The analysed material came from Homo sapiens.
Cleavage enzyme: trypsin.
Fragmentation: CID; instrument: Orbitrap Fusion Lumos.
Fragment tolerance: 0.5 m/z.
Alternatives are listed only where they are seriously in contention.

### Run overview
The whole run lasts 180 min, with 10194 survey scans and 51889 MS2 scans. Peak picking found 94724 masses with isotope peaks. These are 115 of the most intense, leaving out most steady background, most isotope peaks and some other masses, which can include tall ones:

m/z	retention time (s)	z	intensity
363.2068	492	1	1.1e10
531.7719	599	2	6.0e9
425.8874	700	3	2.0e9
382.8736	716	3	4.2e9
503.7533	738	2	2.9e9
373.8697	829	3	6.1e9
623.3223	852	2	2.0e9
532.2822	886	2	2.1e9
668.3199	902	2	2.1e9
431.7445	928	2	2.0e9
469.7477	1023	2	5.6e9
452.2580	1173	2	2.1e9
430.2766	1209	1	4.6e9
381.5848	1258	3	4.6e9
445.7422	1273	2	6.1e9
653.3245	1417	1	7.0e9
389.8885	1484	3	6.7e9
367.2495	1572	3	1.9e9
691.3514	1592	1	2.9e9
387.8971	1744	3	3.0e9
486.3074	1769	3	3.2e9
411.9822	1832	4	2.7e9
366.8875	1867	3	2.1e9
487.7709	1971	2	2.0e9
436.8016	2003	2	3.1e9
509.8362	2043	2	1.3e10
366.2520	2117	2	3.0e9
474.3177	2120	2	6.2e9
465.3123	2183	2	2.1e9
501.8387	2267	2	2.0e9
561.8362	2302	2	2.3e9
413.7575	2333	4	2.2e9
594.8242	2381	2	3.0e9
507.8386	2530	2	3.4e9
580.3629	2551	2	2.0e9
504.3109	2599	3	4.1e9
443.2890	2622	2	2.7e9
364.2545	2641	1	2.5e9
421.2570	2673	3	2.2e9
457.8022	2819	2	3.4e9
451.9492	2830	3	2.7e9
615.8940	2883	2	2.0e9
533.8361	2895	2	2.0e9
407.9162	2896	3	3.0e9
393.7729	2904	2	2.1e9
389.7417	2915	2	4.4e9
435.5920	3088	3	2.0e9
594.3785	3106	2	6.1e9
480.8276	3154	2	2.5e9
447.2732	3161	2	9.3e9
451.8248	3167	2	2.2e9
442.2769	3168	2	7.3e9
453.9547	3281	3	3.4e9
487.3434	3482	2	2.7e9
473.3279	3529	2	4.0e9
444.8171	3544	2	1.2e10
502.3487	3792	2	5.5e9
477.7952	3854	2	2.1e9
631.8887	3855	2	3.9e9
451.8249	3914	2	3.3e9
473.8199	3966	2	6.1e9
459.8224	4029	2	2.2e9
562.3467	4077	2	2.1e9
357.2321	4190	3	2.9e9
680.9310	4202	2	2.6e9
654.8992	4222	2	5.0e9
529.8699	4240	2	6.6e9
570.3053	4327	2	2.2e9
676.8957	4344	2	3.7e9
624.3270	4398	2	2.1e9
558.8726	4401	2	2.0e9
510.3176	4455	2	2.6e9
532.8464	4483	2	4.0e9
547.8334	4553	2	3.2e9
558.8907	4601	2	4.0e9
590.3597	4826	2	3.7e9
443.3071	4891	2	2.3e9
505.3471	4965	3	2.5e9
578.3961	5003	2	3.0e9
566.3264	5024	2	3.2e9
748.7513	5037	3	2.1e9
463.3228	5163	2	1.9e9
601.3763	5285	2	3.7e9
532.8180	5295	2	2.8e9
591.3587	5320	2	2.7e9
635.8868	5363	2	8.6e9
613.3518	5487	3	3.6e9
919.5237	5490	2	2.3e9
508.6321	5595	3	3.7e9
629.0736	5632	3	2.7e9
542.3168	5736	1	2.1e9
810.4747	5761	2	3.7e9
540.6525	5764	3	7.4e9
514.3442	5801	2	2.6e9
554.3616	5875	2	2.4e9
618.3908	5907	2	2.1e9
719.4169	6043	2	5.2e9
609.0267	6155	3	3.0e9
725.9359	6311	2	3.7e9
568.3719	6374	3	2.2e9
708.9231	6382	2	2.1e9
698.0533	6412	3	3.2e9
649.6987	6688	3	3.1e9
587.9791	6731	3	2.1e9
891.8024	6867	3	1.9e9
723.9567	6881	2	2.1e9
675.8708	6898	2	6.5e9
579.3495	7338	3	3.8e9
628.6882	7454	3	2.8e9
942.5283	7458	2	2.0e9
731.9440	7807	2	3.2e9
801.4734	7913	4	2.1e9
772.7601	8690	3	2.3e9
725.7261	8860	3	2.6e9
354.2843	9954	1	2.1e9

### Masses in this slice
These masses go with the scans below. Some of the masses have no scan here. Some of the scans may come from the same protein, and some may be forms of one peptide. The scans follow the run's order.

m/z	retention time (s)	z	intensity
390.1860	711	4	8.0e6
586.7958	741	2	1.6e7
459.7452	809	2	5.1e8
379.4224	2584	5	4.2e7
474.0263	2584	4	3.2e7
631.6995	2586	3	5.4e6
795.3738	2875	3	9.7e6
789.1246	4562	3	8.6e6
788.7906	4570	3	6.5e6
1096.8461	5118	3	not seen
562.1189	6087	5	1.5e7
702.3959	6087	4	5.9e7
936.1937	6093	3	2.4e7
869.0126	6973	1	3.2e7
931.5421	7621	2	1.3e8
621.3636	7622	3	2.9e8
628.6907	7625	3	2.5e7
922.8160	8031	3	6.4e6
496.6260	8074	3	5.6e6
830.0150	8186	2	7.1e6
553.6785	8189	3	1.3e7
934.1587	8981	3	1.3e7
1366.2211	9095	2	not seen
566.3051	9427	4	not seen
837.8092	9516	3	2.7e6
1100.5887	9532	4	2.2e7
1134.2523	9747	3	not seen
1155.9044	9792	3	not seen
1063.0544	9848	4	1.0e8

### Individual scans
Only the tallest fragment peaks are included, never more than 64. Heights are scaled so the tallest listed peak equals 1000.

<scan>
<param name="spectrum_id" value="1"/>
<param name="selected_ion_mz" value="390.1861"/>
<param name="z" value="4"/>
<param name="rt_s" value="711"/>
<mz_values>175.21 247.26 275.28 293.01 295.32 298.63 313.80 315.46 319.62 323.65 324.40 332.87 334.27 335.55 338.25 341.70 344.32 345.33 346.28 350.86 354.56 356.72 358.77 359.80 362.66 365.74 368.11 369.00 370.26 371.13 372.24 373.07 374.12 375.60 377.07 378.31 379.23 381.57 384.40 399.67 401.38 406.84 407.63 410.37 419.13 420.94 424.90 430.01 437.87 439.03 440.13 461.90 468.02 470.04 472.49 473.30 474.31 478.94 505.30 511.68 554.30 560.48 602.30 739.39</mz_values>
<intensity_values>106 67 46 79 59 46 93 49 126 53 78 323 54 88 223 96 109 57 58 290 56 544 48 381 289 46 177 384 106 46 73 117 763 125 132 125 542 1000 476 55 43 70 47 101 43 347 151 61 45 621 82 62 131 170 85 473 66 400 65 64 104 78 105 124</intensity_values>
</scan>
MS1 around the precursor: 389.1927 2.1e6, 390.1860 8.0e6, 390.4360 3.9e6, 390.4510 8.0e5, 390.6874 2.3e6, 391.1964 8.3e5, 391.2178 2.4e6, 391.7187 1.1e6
Plausible peptides:
#1 [TMT6plex]-NEEHHQDTYR (prob. 0.99)
Protein: TBC1 domain family member 22B (TBC1D22B, Q9NU19)
Ion assignments: {"y1": 175.21, "y7+++": 319.62, "y2": 338.25, "y5++": 341.70, "b1": 344.32, "y8+++": 362.66, "b4++": 370.26, "b7+++": 374.12, "y6++": 410.37, "b5++ or y3": 439.03, "b2": 473.30, "b2 isotope": 474.31, "y7++": 478.94, "y4": 554.30, "b7++": 560.48, "b3": 602.30, "b4": 739.39}

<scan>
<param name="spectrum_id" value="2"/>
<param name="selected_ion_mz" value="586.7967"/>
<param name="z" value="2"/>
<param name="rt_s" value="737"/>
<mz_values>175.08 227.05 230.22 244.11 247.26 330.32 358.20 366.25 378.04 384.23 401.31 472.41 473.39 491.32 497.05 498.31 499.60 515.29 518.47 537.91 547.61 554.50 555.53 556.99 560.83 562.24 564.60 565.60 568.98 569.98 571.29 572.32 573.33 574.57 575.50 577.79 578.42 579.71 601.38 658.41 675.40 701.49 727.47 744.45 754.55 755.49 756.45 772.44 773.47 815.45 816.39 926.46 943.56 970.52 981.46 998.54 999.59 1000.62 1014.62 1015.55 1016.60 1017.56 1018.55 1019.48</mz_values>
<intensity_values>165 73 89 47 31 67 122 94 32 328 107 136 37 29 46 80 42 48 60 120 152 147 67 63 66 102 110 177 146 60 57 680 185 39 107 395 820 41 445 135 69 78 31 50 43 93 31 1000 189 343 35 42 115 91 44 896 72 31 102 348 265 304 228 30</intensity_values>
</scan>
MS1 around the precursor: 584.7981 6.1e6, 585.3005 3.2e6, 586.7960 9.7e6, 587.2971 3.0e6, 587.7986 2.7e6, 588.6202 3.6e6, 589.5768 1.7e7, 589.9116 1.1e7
Plausible peptides:
#1 [TMT6plex]-QNEGNPER (prob. 0.99)
Protein: Periphilin-1 (PPHLN1, Q8NEY8)
Ion assignments: {"y1": 175.08, "a1": 330.32, "b1": 358.20, "y3-NH3": 384.23, "y3": 401.31, "b2": 472.41, "b2 isotope": 473.39, "y4-NH3": 498.31, "y4": 515.29, "y5": 572.32, "precursor-H2O++": 577.79, "b3": 601.38, "b4": 658.41, "y6": 701.49, "a5": 744.45, "b5-H2O": 754.55, "b5-NH3": 755.49, "b5-NH3 isotope": 756.45, "b5": 772.44, "b5 isotope": 773.47, "y7": 815.45, "y7 isotope": 816.39, "a7": 970.52, "b7-NH3": 981.46, "b7": 998.54, "b7 isotope": 999.59}

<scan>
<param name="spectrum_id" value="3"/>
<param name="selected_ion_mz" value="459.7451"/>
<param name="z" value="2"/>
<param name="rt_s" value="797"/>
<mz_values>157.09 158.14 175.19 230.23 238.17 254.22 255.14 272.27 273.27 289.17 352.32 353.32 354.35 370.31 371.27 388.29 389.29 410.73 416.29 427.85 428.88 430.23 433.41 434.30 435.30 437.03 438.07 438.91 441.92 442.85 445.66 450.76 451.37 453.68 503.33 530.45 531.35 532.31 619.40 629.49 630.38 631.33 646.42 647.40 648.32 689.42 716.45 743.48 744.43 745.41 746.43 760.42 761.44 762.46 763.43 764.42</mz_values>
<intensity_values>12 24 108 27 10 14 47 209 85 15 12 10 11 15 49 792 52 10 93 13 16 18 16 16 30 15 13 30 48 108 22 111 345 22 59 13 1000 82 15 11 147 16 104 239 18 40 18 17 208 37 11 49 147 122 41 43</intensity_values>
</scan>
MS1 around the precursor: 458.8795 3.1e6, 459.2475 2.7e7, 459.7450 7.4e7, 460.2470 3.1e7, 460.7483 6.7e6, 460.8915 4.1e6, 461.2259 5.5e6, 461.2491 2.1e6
Plausible peptides: no confident match

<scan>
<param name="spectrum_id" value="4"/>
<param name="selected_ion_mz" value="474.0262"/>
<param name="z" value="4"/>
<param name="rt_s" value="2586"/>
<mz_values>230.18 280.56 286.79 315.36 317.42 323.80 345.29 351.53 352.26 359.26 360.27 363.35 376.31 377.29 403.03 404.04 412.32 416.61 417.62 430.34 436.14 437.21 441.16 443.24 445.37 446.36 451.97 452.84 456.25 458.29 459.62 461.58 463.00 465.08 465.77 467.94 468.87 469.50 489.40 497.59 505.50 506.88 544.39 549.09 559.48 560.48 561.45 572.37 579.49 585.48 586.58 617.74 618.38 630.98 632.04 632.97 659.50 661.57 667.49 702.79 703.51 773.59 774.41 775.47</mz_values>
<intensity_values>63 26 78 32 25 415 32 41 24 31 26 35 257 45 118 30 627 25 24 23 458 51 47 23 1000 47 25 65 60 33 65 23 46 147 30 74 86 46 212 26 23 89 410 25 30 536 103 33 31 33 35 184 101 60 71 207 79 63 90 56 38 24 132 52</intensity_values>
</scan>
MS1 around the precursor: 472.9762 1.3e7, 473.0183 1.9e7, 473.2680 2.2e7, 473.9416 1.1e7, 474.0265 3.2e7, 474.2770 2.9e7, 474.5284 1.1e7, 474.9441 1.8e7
Plausible peptides:
#1 [TMT6plex]-ARDPHSGHFVALK[TMT6plex] (prob. 0.98)
Protein: Cyclin-dependent kinase 4 (CDK4, P11802)
Ion assignments: {"y1": 376.31, "y1 isotope": 377.29, "b9+++": 412.32, "b10+++": 445.37, "y2": 489.40, "b12+++": 506.88, "y3": 560.48, "y3 isotope": 561.45, "b3": 572.37, "b9++": 617.74, "y4": 659.50, "b10++": 667.49}

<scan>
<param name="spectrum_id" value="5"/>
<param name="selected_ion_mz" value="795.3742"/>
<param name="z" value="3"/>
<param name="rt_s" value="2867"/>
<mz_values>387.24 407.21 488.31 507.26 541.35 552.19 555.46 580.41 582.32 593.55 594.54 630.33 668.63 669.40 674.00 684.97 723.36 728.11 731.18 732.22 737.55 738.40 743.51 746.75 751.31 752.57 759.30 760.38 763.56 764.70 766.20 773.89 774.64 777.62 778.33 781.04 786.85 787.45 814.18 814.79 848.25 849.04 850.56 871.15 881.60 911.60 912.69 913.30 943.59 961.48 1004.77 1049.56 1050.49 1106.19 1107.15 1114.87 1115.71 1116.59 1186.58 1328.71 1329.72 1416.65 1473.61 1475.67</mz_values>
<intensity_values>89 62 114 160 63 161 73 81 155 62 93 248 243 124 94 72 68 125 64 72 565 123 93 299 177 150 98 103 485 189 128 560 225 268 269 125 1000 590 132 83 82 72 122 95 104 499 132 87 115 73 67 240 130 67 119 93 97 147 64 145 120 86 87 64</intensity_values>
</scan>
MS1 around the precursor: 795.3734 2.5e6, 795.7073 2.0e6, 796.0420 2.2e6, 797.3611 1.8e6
Plausible peptides:
#1 [TMT6plex]-GGQGDPAVPAQQPADPST[Phospho]PER (prob. 0.30)
#2 [TMT6plex]-GGQGDPAVPAQQPADPS[Phospho]TPER (prob. 0.15)
Protein: Zinc finger protein 185 (ZNF185, O15231), if the peptide is right
Ion assignments under the best match: {"y4": 582.32, "b12++": 668.63, "b6-H2O": 723.36, "y13++": 737.55, "b14-H2O++": 743.51, "b14++": 752.57, "y6": 766.20, "y14++": 786.85, "y16++": 871.15, "y7": 881.60, "b8": 911.60, "b8 isotope": 912.69, "b18-H3PO4++": 943.59, "y9 or y20++": 1049.56, "y13": 1473.61}

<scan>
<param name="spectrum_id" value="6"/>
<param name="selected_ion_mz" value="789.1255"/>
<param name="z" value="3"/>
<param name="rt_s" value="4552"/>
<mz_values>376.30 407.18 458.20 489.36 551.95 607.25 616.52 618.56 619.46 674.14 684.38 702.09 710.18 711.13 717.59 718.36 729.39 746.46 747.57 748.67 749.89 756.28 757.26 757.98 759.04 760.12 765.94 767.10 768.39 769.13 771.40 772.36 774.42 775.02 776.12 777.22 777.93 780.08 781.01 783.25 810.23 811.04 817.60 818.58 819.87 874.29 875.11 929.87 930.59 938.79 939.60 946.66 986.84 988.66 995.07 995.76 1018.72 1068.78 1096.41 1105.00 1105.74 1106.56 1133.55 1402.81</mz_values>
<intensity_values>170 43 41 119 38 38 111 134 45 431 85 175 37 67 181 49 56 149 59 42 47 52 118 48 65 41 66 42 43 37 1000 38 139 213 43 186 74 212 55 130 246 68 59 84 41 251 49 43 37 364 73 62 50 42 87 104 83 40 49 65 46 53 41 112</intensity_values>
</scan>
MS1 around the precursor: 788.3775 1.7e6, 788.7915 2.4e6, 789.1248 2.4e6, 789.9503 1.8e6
Plausible peptides:
#1 [TMT6plex]-K[TMT6plex]ILTTSEDSNAQEIK[TMT6plex] via the M+1 peak (prob. 0.99)
Protein: Lipid droplet-associated hydrolase (LDAH, Q9H6V9)
Ion assignments: {"y1": 376.30, "y2": 489.36, "b6++": 551.95, "b7++": 616.52, "y3": 618.56, "y3 isotope": 619.46, "b8++": 674.14, "b9++": 717.59, "y4": 746.46, "y4 isotope": 747.57, "b10++": 774.42, "b11++": 810.23, "y5": 817.60, "b12++": 874.29, "b13++": 938.79, "b14++": 995.07, "y7": 1018.72, "y8": 1133.55}

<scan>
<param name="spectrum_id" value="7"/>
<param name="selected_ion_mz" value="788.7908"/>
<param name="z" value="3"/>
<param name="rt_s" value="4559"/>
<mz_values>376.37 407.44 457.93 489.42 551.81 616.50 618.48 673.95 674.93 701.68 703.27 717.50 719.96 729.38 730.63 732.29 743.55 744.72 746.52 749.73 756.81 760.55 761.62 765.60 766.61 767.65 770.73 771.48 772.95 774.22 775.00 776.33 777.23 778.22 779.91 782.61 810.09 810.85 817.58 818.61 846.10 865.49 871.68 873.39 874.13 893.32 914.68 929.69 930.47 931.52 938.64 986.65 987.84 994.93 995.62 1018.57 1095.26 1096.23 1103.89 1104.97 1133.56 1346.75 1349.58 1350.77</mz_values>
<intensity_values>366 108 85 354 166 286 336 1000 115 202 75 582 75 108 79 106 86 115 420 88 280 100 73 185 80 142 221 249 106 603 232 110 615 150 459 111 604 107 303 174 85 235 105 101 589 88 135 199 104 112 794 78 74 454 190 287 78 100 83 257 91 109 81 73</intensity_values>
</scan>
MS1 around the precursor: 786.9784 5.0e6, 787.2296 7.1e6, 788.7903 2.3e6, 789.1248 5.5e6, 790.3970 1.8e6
Plausible peptides:
#1 [TMT6plex]-K[TMT6plex]ILTTSEDSNAQEIK[TMT6plex] (prob. 0.99)
Protein: Lipid droplet-associated hydrolase (LDAH, Q9H6V9)
Ion assignments: {"y1": 376.37, "b3++": 407.44, "b4++": 457.93, "y2": 489.42, "b7++": 616.50, "y3": 618.48, "b8++": 673.95, "b9++": 717.50, "y4": 746.52, "b10-H2O++": 765.60, "b10++": 774.22, "y12++": 776.33, "b11++": 810.09, "y5": 817.58, "y5 isotope": 818.61, "b12++": 874.13, "b4": 914.68, "b13-H2O++": 929.69, "y6": 931.52, "b13++": 938.64, "b14++": 994.93, "y7": 1018.57, "y8": 1133.56, "b8": 1346.75}

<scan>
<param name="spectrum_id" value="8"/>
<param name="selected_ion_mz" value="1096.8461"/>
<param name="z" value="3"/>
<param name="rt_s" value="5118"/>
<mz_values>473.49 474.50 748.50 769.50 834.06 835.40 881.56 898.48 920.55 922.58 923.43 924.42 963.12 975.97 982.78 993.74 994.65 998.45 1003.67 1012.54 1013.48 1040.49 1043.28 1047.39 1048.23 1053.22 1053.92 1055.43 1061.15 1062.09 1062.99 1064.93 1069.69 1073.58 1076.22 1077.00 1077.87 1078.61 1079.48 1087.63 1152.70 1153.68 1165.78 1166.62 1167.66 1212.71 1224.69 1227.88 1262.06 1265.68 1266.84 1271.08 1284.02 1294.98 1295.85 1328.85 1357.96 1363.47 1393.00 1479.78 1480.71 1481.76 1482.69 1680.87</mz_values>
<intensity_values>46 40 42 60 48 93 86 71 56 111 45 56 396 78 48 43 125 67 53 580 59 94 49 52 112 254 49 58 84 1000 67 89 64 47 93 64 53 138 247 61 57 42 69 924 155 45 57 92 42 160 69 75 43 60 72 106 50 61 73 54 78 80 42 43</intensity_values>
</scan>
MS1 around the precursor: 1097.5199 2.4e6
Plausible peptides:
#1 [TMT6plex]-RSSTSGDTEEEEEEEVVPFSSDEQK[TMT6plex] (prob. 0.99)
Protein: Zinc finger protein 185 (ZNF185, O15231)
Ion assignments: {"b2": 473.49, "b12++": 769.50, "b13++": 834.06, "y5": 835.40, "b14++": 898.48, "b7": 920.55, "y6": 922.58, "y6 isotope": 923.43, "b15++": 963.12, "b16++": 1012.54, "b17-H2O++": 1053.22, "y16-H2O++": 1061.15, "b17++": 1062.09, "y7": 1069.69, "y8": 1166.62, "y8 isotope": 1167.66, "b20++": 1227.88, "y9": 1265.68, "y9 isotope": 1266.84, "b22++": 1328.85}

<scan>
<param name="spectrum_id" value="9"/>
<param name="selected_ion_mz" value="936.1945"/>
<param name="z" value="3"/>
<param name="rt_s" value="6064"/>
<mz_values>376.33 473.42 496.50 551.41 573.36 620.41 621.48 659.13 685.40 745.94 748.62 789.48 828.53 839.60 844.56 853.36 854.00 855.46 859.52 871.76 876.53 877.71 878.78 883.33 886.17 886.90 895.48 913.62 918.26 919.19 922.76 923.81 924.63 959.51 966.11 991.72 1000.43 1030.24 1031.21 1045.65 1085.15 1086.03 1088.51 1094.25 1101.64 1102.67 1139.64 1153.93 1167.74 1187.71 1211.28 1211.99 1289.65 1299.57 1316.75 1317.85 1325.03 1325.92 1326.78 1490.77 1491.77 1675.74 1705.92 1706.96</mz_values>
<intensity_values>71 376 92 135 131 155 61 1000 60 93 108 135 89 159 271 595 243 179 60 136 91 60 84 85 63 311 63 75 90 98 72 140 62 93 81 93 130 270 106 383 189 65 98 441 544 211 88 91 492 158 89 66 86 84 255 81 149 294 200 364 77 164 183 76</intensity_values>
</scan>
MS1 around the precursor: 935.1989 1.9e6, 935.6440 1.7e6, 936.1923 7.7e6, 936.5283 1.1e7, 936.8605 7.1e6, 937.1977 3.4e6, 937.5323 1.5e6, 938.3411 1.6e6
Plausible peptides:
#1 [TMT6plex]-GVFTK[TMT6plex]PIDSSSQPQQQFPK[TMT6plex] (prob. 0.99)
Protein: Zinc finger protein 185 (ZNF185, O15231)
Ion assignments: {"y1": 376.33, "y2": 473.42, "b5++": 496.50, "y7++": 551.41, "y3": 620.41, "y3 isotope": 621.48, "y9++ or b8++": 659.13, "y11++ or b10++": 745.94, "b11++": 789.48, "b12-H2O++": 844.56, "b12++": 853.36, "y5-NH3": 859.52, "y5": 876.53, "y5 isotope": 877.71, "b14++": 966.11, "b5": 991.72, "b15++": 1030.24, "b16-H2O++": 1085.15, "b16++": 1094.25, "y7": 1101.64, "y7 isotope": 1102.67, "b17++": 1167.74, "y17++": 1211.28, "y9 or b8": 1316.75, "y11": 1490.77, "y11 isotope": 1491.77, "b12": 1705.92, "b12 isotope": 1706.96}

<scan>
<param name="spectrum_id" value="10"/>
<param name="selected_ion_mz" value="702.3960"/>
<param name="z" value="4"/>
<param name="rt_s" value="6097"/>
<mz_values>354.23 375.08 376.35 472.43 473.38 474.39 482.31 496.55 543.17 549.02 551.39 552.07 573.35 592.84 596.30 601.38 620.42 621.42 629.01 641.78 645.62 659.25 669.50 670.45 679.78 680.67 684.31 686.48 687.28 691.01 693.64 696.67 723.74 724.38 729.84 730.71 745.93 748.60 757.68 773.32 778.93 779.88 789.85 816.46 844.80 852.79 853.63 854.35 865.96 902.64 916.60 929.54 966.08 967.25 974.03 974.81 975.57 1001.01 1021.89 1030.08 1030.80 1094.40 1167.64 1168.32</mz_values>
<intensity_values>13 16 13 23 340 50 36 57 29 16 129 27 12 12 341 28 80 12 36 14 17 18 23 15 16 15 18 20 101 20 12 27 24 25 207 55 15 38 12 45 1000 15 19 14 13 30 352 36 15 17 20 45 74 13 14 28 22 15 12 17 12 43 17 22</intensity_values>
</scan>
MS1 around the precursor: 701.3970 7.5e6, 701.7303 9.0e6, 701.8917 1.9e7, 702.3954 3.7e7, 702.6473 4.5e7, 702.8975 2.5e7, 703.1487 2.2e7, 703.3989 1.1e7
The same neutral mass as scan 9, at another charge. The peaks in common include that scan's b5++, b12++, b14++, b16++, y2, y3 and y7++.
Plausible peptides:
#1 [TMT6plex]-GVFTK[TMT6plex]PIDSSSQPQQQFPK[TMT6plex] (prob. 0.99)
Protein: Zinc finger protein 185 (ZNF185, O15231)
Ion assignments: {"y2": 473.38, "y2 isotope": 474.39, "b5++": 496.55, "y7++": 551.39, "b7++": 601.38, "y3": 620.42, "y3 isotope": 621.42, "y4": 748.60, "b12++": 853.63, "b14++": 966.08, "b16++": 1094.40}

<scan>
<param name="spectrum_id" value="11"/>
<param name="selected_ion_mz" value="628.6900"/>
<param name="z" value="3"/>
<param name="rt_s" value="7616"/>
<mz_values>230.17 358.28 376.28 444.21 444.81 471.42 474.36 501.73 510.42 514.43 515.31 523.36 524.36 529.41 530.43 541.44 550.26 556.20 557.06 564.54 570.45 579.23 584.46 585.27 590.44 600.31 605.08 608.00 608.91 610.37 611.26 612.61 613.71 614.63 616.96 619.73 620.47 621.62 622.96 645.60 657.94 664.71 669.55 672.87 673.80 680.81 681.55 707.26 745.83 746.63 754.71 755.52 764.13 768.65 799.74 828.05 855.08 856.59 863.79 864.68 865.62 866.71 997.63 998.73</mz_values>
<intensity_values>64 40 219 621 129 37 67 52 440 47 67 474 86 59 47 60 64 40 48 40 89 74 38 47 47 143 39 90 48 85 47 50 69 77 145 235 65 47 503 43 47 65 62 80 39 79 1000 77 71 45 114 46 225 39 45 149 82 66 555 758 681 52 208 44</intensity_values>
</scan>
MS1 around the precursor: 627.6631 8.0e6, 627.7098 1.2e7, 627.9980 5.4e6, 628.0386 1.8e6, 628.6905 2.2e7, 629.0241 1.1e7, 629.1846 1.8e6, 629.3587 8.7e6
Plausible peptides: none found

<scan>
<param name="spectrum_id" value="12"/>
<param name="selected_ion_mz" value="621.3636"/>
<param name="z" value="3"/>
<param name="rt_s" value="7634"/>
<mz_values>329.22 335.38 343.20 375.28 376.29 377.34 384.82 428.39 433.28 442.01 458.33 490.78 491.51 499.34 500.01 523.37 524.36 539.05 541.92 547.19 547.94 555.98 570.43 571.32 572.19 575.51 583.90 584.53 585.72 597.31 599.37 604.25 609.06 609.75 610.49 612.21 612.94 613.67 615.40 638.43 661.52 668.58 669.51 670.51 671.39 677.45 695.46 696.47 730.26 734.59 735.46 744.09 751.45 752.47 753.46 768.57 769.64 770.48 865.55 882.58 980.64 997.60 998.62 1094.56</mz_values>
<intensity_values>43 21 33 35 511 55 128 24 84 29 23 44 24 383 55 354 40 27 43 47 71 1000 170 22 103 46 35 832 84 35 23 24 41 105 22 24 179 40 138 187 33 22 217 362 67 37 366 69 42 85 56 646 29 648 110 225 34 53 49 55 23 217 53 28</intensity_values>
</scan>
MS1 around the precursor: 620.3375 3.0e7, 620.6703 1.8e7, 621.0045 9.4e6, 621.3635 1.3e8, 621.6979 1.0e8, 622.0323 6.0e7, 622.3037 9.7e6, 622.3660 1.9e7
Plausible peptides:
#1 [TMT6plex]-GALVVVNDLGGDFK[TMT6plex] (prob. 0.99)
Protein: Peroxisomal multifunctional enzyme type 2 (HSD17B4, P51659)
Ion assignments: {"y1": 376.29, "y1 isotope": 377.34, "b6++": 384.82, "b8++": 499.34, "y2": 523.37, "y2 isotope": 524.36, "y8++": 547.94, "b9++": 555.98, "b4": 570.43, "b4 isotope": 571.32, "b10++": 584.53, "b11++": 612.94, "precursor-H2O+++": 615.40, "y3": 638.43, "b5": 669.51, "b12++": 670.51, "y4-H2O": 677.45, "y4": 695.46, "b13++": 744.09, "y5": 752.47, "y5 isotope": 753.46, "b6": 768.57, "b6 isotope": 769.64, "y6": 865.55, "b7": 882.58, "b8": 997.60, "b8 isotope": 998.62, "y8": 1094.56}

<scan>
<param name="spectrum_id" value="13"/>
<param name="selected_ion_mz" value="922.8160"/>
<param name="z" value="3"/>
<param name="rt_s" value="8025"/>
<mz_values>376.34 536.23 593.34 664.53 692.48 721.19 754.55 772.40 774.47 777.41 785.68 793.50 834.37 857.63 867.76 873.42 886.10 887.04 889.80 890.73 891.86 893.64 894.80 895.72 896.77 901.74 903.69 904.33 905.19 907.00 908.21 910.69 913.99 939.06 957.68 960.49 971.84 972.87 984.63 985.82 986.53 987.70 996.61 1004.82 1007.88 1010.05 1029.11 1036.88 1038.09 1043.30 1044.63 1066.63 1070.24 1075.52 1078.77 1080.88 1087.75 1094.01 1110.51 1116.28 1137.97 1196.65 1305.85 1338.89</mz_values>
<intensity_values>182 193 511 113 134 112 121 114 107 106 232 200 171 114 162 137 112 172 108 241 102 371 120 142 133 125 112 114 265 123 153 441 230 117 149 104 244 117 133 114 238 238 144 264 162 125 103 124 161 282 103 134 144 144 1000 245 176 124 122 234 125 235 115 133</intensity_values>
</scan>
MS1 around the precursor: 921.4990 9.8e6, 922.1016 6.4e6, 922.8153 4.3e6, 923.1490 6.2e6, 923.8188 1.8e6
Plausible peptides:
#1 [TMT6plex]-AINILLEGNSDTTSWETVGC[Carbamidomethyl]K[TMT6plex] (prob. 0.90)
Protein: Ubiquitin-associated protein 2 (UBAP2, Q5T6F2)
Ion assignments: {"y1": 376.34, "y2": 536.23, "y3": 593.34, "y4": 692.48, "b5": 754.55, "y5": 793.50, "y13++": 857.63, "b6": 867.76, "y14++": 886.10, "b15-H2O++": 913.99, "b7": 996.61, "b17-H2O++": 1029.11, "b17++": 1038.09, "b18-H2O++": 1078.77, "b18++": 1087.75, "b19++": 1116.28}

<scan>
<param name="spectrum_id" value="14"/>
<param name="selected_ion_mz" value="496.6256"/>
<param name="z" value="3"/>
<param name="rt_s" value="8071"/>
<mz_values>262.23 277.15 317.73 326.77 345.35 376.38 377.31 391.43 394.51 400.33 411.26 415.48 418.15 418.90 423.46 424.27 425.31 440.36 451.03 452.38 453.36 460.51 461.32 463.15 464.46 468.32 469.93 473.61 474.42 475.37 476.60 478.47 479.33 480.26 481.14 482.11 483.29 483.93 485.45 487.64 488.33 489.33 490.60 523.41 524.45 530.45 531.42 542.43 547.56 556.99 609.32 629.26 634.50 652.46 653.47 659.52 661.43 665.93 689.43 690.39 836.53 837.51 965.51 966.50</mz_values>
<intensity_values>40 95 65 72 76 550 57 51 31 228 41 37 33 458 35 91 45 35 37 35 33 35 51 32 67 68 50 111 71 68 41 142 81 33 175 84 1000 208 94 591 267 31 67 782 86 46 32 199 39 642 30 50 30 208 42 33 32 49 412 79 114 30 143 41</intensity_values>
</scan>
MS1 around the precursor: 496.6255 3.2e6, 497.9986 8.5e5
Plausible peptides:
#1 [TMT6plex]-GAAIFFEFK[TMT6plex] (prob. 0.99)
Protein: Axin interactor, dorsalization-associated protein (AIDA, Q96BJ3)
Ion assignments: {"b5++": 345.35, "y1": 376.38, "y1 isotope": 377.31, "y4++": 400.33, "b6++": 418.90, "b7++": 483.29, "y2": 523.41, "y6++": 530.45, "b4": 542.43, "b8++": 556.99, "y3": 652.46, "y3 isotope": 653.47, "b5": 689.43, "b5 isotope": 690.39, "b6": 836.53, "b6 isotope": 837.51, "b7": 965.51, "b7 isotope": 966.50}

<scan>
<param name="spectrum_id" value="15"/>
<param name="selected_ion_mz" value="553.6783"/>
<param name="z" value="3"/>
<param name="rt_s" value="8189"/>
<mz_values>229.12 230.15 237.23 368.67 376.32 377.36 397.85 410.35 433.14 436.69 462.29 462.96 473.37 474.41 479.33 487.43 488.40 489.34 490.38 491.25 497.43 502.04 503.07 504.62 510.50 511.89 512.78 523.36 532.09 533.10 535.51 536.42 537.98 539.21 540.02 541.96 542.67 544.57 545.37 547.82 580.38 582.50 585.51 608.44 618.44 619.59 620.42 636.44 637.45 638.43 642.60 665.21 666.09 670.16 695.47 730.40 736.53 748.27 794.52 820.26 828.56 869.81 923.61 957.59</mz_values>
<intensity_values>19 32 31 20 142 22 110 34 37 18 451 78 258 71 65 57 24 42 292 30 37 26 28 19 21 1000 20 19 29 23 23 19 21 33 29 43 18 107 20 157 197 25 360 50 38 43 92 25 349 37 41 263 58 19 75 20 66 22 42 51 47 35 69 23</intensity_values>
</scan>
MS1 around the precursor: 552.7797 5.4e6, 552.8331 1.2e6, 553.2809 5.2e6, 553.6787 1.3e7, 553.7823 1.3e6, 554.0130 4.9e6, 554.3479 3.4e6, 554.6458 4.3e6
Plausible peptides:
#1 [TMT6plex]-AAPLIVEVFNK[TMT6plex] (prob. 0.99)
Protein: Zinc finger protein 592 (ZNF592, Q92610)
Ion assignments: {"y1": 376.32, "y1 isotope": 377.36, "b6++": 397.85, "b7++": 462.29, "y2-NH3": 473.37, "y2-NH3 isotope": 474.41, "y2": 490.38, "y2 isotope": 491.25, "b8++": 511.89, "precursor-H2O+++": 547.82, "b4": 582.50, "b9++": 585.51, "y3-NH3": 620.42, "y3": 637.45, "y3 isotope": 638.43, "b5": 695.47, "y4": 736.53, "b6": 794.52, "b7": 923.61}

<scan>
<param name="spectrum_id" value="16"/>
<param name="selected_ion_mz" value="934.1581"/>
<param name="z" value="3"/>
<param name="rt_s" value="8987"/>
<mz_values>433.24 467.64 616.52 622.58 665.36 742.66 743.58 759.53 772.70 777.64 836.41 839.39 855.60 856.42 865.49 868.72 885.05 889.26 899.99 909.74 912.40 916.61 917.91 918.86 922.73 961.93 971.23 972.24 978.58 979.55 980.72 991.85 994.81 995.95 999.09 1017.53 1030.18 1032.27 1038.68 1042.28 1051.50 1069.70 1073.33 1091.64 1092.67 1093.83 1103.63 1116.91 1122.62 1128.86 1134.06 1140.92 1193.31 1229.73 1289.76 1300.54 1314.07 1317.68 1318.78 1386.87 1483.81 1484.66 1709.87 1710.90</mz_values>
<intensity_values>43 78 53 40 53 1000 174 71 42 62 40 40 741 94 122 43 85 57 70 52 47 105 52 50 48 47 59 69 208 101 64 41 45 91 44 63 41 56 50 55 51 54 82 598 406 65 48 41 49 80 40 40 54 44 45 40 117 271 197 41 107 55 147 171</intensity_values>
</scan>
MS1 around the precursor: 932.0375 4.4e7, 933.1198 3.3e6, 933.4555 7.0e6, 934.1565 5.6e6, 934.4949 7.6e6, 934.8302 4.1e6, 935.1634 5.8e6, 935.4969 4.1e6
Plausible peptides:
#1 [TMT6plex]-DFPFELIPEPPEGGLPGPWALHR (prob. 0.90)
Protein: N-terminal kinase-like protein (SCYL1, Q96KG9)
Ion assignments: {"y5-NH3": 665.36, "y14++": 742.66, "y7": 836.41, "y16++": 855.60, "b5": 865.49, "b6": 978.58, "b6 isotope": 979.55, "b7": 1091.64, "b7 isotope": 1092.67, "y10": 1103.63, "b22++": 1314.07, "b9": 1317.68, "b9 isotope": 1318.78, "y14": 1483.81, "y14 isotope": 1484.66, "y16": 1709.87, "y16 isotope": 1710.90}

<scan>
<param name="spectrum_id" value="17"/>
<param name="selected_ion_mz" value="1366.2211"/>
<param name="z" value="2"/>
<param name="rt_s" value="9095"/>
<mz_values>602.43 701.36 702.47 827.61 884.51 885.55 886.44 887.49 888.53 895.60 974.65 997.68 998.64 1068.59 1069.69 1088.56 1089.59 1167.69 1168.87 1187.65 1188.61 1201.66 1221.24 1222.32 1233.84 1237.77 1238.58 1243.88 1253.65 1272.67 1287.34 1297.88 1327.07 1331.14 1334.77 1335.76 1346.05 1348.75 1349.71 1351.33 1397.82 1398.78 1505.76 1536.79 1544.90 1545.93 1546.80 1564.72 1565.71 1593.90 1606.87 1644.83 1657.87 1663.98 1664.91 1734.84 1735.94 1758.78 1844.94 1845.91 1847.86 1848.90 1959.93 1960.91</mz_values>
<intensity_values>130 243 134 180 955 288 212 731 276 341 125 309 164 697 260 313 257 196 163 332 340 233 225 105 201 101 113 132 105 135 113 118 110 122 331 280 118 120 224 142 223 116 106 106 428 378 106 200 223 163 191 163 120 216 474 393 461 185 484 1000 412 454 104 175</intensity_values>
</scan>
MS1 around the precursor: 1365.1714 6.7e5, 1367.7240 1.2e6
Plausible peptides:
#1 [TMT6plex]-WWVADSNVFTEVAIGPSVLNAAR (prob. 0.99)
Protein: Isoleucine--tRNA ligase, mitochondrial (IARS2, Q9NSE4)
Ion assignments: {"b2": 602.43, "b3": 701.36, "b3 isotope": 702.47, "y8": 827.61, "y9": 884.51, "y9 isotope": 885.55, "b5": 887.49, "b5 isotope": 888.53, "b6": 974.65, "y10": 997.68, "y10 isotope": 998.64, "y11": 1068.59, "y11 isotope": 1069.69, "b7": 1088.56, "b7 isotope": 1089.59, "y12": 1167.69, "y12 isotope": 1168.87, "b8": 1187.65, "b9": 1334.77, "b9 isotope": 1335.76, "y14": 1397.82, "y14 isotope": 1398.78, "a11": 1536.79, "y15": 1544.90, "y15 isotope": 1545.93, "b11": 1564.72, "b11 isotope": 1565.71, "b12": 1663.98, "b13": 1734.84, "b13 isotope": 1735.94, "y18": 1844.94, "b14": 1847.86, "b14 isotope": 1848.90, "y19": 1959.93}

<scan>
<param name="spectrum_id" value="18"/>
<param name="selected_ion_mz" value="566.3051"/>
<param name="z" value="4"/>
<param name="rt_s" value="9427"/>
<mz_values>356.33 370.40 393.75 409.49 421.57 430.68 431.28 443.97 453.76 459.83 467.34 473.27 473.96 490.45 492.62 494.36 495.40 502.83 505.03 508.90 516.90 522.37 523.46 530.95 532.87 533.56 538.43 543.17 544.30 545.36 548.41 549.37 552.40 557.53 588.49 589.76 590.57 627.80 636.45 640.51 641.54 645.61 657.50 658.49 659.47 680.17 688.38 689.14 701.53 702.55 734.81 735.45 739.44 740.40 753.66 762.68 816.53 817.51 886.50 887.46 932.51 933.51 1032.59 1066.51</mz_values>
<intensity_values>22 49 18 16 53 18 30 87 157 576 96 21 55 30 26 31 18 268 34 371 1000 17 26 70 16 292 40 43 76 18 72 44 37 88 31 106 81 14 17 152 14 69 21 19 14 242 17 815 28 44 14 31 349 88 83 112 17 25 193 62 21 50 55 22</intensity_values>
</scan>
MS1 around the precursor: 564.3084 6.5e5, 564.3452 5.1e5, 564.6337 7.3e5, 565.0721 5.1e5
Plausible peptides: not identified

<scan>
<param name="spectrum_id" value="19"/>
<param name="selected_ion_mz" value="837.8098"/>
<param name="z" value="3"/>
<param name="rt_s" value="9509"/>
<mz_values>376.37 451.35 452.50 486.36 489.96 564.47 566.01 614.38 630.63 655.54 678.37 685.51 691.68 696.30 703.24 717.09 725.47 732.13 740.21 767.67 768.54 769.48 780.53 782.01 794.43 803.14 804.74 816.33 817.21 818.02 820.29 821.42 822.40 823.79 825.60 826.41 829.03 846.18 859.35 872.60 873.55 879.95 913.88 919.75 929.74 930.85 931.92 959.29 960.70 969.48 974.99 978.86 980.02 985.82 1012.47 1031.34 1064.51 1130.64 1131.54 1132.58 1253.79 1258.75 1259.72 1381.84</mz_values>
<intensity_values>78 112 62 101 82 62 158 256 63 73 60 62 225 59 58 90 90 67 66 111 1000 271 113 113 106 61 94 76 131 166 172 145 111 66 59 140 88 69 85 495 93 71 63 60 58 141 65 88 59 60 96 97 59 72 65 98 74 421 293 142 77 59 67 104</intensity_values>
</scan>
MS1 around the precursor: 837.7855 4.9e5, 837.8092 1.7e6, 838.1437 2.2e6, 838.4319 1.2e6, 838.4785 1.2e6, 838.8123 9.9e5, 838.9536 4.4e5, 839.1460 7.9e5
Plausible peptides:
#1 [TMT6plex]-TNPLIPLFQQPLVQEIFER (prob. 0.99)
Protein: TBC1 domain family member 22B (TBC1D22B, Q9NU19)
Ion assignments: {"y3": 451.35, "b7++": 489.96, "y4": 564.47, "y9++": 566.01, "b4": 655.54, "b10++": 691.68, "b11++": 740.21, "y12++": 767.67, "b5": 768.54, "b5 isotope": 769.48, "y6": 821.42, "b13++": 846.18, "y14++": 872.60, "b7-H2O": 960.70, "b15++": 974.99, "y16++": 985.82, "b16++": 1031.34, "y9": 1130.64, "y9 isotope": 1131.54, "b9": 1253.79, "y10": 1258.75, "b10": 1381.84}

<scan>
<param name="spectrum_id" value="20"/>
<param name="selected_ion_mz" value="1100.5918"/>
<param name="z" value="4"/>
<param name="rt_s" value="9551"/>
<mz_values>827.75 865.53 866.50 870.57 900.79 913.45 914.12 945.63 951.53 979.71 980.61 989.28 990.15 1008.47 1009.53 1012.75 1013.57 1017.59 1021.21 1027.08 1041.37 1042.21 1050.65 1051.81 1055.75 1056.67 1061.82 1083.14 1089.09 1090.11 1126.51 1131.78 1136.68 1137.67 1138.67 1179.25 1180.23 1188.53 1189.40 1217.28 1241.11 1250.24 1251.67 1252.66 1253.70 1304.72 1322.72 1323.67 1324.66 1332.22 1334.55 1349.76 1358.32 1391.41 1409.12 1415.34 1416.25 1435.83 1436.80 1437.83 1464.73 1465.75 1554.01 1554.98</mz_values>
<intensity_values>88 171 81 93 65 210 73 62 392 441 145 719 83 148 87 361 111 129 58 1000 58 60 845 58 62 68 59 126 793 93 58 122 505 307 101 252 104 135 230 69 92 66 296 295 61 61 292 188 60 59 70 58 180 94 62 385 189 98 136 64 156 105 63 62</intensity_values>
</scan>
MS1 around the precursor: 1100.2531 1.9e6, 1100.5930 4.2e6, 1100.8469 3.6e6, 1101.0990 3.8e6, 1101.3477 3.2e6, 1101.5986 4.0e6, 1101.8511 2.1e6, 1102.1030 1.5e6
Plausible peptides:
#1 [TMT6plex]-VAQYMADVLEDSK[TMT6plex]DK[TMT6plex]VQENLLAN[Deamidated]GVDLVTYITR (prob. 0.85)
Protein: V-type proton ATPase subunit C 1 (ATP6V1C1, P21283)
Ion assignments: {"b16+++": 827.75, "y7": 865.53, "y7 isotope": 866.50, "b18+++": 913.45, "b19+++ or y17-H2O++": 951.53, "b20+++": 989.28, "b7": 1008.47, "b7 isotope": 1009.53, "b14++": 1012.75, "y23+++": 1017.59, "b22+++": 1050.65, "y10": 1136.68, "y10 isotope": 1137.67, "b26+++": 1179.25, "y19++": 1188.53, "y11": 1251.67, "y12": 1322.72, "y12 isotope": 1323.67, "b10": 1349.76, "y13": 1435.83, "b11": 1464.73, "b11 isotope": 1465.75}

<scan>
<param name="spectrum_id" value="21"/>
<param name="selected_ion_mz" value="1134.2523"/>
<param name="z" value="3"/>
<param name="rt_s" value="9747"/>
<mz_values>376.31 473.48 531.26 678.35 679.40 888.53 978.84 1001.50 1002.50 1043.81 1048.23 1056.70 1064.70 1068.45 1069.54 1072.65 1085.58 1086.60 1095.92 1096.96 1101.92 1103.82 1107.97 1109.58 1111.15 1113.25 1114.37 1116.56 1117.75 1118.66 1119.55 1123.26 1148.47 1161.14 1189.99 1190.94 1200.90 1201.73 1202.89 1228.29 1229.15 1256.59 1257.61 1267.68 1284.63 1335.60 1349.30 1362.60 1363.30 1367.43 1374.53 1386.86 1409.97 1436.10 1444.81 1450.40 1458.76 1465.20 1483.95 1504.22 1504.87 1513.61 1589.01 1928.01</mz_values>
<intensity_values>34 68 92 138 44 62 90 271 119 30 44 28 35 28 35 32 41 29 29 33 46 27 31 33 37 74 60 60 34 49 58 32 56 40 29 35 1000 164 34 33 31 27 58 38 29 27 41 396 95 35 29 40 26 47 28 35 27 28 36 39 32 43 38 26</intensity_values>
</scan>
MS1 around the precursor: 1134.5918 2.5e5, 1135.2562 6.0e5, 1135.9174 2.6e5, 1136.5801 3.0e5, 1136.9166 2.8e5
Plausible peptides:
#1 [Acetyl]-MDELFPLIFPAEPAQASGPYVEIIEQPK[TMT6plex] (prob. 0.90)
Protein: Transcription factor p65 (RELA, Q04206)
Ion assignments: {"y1": 376.31, "y2": 473.48, "b4": 531.26, "b5": 678.35, "b5 isotope": 679.40, "b7": 888.53, "y16++": 978.84, "b8": 1001.50, "b8 isotope": 1002.50, "y7": 1085.58, "y7 isotope": 1086.60, "b9": 1148.47, "y20++": 1200.90, "y23++": 1362.60, "y24++": 1436.10, "y10": 1444.81, "y12": 1589.01}

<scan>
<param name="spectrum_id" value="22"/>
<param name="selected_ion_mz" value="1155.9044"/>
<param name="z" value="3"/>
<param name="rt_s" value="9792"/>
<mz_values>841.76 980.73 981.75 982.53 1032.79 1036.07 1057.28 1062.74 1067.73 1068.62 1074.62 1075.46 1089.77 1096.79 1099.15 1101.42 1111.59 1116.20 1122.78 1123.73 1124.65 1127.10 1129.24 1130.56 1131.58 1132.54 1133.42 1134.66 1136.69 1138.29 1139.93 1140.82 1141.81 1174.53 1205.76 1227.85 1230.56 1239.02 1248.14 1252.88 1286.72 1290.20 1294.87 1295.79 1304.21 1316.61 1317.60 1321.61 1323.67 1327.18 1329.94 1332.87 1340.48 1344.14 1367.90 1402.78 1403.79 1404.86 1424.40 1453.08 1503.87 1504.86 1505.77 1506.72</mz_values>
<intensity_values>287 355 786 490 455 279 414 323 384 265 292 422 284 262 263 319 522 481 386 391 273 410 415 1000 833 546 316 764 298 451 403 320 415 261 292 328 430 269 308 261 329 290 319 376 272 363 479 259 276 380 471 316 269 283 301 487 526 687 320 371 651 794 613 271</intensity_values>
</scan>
Plausible peptides:
#1 [TMT6plex]-APEVLLQSTYATPVDM[Oxidation]WSVGC[Carbamidomethyl]IFAEMFR via the M+2 peak (prob. 0.60)
#2 [TMT6plex]-NK[TMT6plex]C[Carbamidomethyl]C[Carbamidomethyl]TLC[Carbamidomethyl]NMSFTSAVVADSHYQGK[TMT6plex] (prob. 0.05)
Protein: Cyclin-dependent kinase 4 (CDK4, P11802), if the peptide is right
Ion assignments under the best match: {"b14-H2O++": 841.76, "b7 or y16++": 980.73, "b16++": 981.75, "b8": 1067.73, "b8 isotope": 1068.62, "b17++": 1074.62, "y9": 1130.56, "y9 isotope": 1131.58, "y11": 1316.61, "b22-H2O++": 1323.67, "b22++": 1332.87, "b11": 1402.78, "b11 isotope": 1403.79, "b12": 1503.87}

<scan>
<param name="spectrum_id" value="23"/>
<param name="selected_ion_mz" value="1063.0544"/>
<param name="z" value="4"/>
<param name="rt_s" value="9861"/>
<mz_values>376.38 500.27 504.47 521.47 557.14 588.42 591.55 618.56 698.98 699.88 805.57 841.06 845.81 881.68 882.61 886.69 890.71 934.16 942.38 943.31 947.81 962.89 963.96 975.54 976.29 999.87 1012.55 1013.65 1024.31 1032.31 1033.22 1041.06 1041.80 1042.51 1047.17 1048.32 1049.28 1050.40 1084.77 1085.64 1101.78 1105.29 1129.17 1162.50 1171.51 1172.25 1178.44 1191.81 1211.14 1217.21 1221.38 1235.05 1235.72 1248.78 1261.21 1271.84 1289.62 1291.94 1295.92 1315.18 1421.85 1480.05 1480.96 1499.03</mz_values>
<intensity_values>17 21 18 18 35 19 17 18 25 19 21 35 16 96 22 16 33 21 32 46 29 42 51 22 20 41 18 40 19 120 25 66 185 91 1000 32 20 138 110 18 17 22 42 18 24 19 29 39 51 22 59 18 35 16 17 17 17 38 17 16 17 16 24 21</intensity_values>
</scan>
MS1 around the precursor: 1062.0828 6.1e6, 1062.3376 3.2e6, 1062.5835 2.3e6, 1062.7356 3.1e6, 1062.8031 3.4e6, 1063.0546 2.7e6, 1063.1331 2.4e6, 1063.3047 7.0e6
Plausible peptides:
#1 [TMT6plex]-VASVASTLETTFETISTLSGVDLENGTC[Carbamidomethyl]SHPLIPDK[TMT6plex] via the M+1 peak (prob. 0.85)
Protein: Isoleucine--tRNA ligase, mitochondrial (IARS2, Q9NSE4)
Ion assignments: {"y10++": 698.98, "b15-H2O++": 881.68, "y15++": 962.89, "b18-H2O++": 1032.31, "y18++ or b19++": 1084.77, "y20++": 1191.81, "b22-H2O++": 1211.14, "y22++": 1291.94}

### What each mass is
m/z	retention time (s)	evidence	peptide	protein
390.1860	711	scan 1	[TMT6plex]-NEEHHQDTYR	TBC1D22B
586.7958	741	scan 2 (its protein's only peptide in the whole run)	[TMT6plex]-QNEGNPER	PPHLN1 (rests on one peptide)
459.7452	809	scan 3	unknown	-
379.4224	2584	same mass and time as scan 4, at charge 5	[TMT6plex]-ARDPHSGHFVALK[TMT6plex]	CDK4
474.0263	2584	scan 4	[TMT6plex]-ARDPHSGHFVALK[TMT6plex]	CDK4
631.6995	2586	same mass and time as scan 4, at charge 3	[TMT6plex]-ARDPHSGHFVALK[TMT6plex]	CDK4
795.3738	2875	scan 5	[TMT6plex]-GGQGDPAVPAQQPADPST[Phospho]PER (only a guess)	ZNF185, if the peptide is right
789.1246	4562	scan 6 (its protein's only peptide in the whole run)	[TMT6plex]-K[TMT6plex]ILTTSEDSNAQEIK[TMT6plex] via the M+1 peak	LDAH (rests on one peptide)
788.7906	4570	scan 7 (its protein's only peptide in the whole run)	[TMT6plex]-K[TMT6plex]ILTTSEDSNAQEIK[TMT6plex]	LDAH (rests on one peptide)
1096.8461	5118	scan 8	[TMT6plex]-RSSTSGDTEEEEEEEVVPFSSDEQK[TMT6plex]	ZNF185
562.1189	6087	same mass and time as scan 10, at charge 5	[TMT6plex]-GVFTK[TMT6plex]PIDSSSQPQQQFPK[TMT6plex]	ZNF185
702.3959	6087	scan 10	[TMT6plex]-GVFTK[TMT6plex]PIDSSSQPQQQFPK[TMT6plex]	ZNF185
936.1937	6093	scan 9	[TMT6plex]-GVFTK[TMT6plex]PIDSSSQPQQQFPK[TMT6plex]	ZNF185
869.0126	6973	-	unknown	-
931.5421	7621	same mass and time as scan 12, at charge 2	[TMT6plex]-GALVVVNDLGGDFK[TMT6plex]	HSD17B4
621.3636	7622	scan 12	[TMT6plex]-GALVVVNDLGGDFK[TMT6plex]	HSD17B4
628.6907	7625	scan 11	unknown	-
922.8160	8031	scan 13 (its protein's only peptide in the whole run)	[TMT6plex]-AINILLEGNSDTTSWETVGC[Carbamidomethyl]K[TMT6plex]	UBAP2 (rests on one peptide)
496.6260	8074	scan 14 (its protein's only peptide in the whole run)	[TMT6plex]-GAAIFFEFK[TMT6plex]	AIDA (rests on one peptide)
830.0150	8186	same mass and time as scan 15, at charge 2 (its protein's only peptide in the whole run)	[TMT6plex]-AAPLIVEVFNK[TMT6plex]	ZNF592 (rests on one peptide)
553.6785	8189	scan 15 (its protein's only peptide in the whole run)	[TMT6plex]-AAPLIVEVFNK[TMT6plex]	ZNF592 (rests on one peptide)
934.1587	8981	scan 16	[TMT6plex]-DFPFELIPEPPEGGLPGPWALHR	SCYL1
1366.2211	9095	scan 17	[TMT6plex]-WWVADSNVFTEVAIGPSVLNAAR	IARS2
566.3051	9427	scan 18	unknown	-
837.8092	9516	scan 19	[TMT6plex]-TNPLIPLFQQPLVQEIFER	TBC1D22B
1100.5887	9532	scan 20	[TMT6plex]-VAQYMADVLEDSK[TMT6plex]DK[TMT6plex]VQENLLAN[Deamidated]GVDLVTYITR	ATP6V1C1
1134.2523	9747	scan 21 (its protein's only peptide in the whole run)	[Acetyl]-MDELFPLIFPAEPAQASGPYVEIIEQPK[TMT6plex]	RELA (rests on one peptide)
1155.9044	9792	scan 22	[TMT6plex]-APEVLLQSTYATPVDM[Oxidation]WSVGC[Carbamidomethyl]IFAEMFR via the M+2 peak (uncertain)	CDK4, if the peptide is right
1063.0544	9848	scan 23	[TMT6plex]-VASVASTLETTFETISTLSGVDLENGTC[Carbamidomethyl]SHPLIPDK[TMT6plex] via the M+1 peak	IARS2

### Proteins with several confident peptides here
- Scans 1 and 19: 2 peptides of TBC1 domain family member 22B (TBC1D22B, Q9NU19). These scans cover residues 257-266 and 275-293 of its 505 residues.
- Scans 8, 9 and 10: 2 peptides of Zinc finger protein 185 (ZNF185, O15231). These scans cover residues 89-107 and 151-175 of its 689 residues. Scan 5 may belong here too.
- Scans 17 and 23: 2 peptides of Isoleucine--tRNA ligase, mitochondrial (IARS2, Q9NSE4). These scans cover residues 337-372 and 698-720 of its 1012 residues.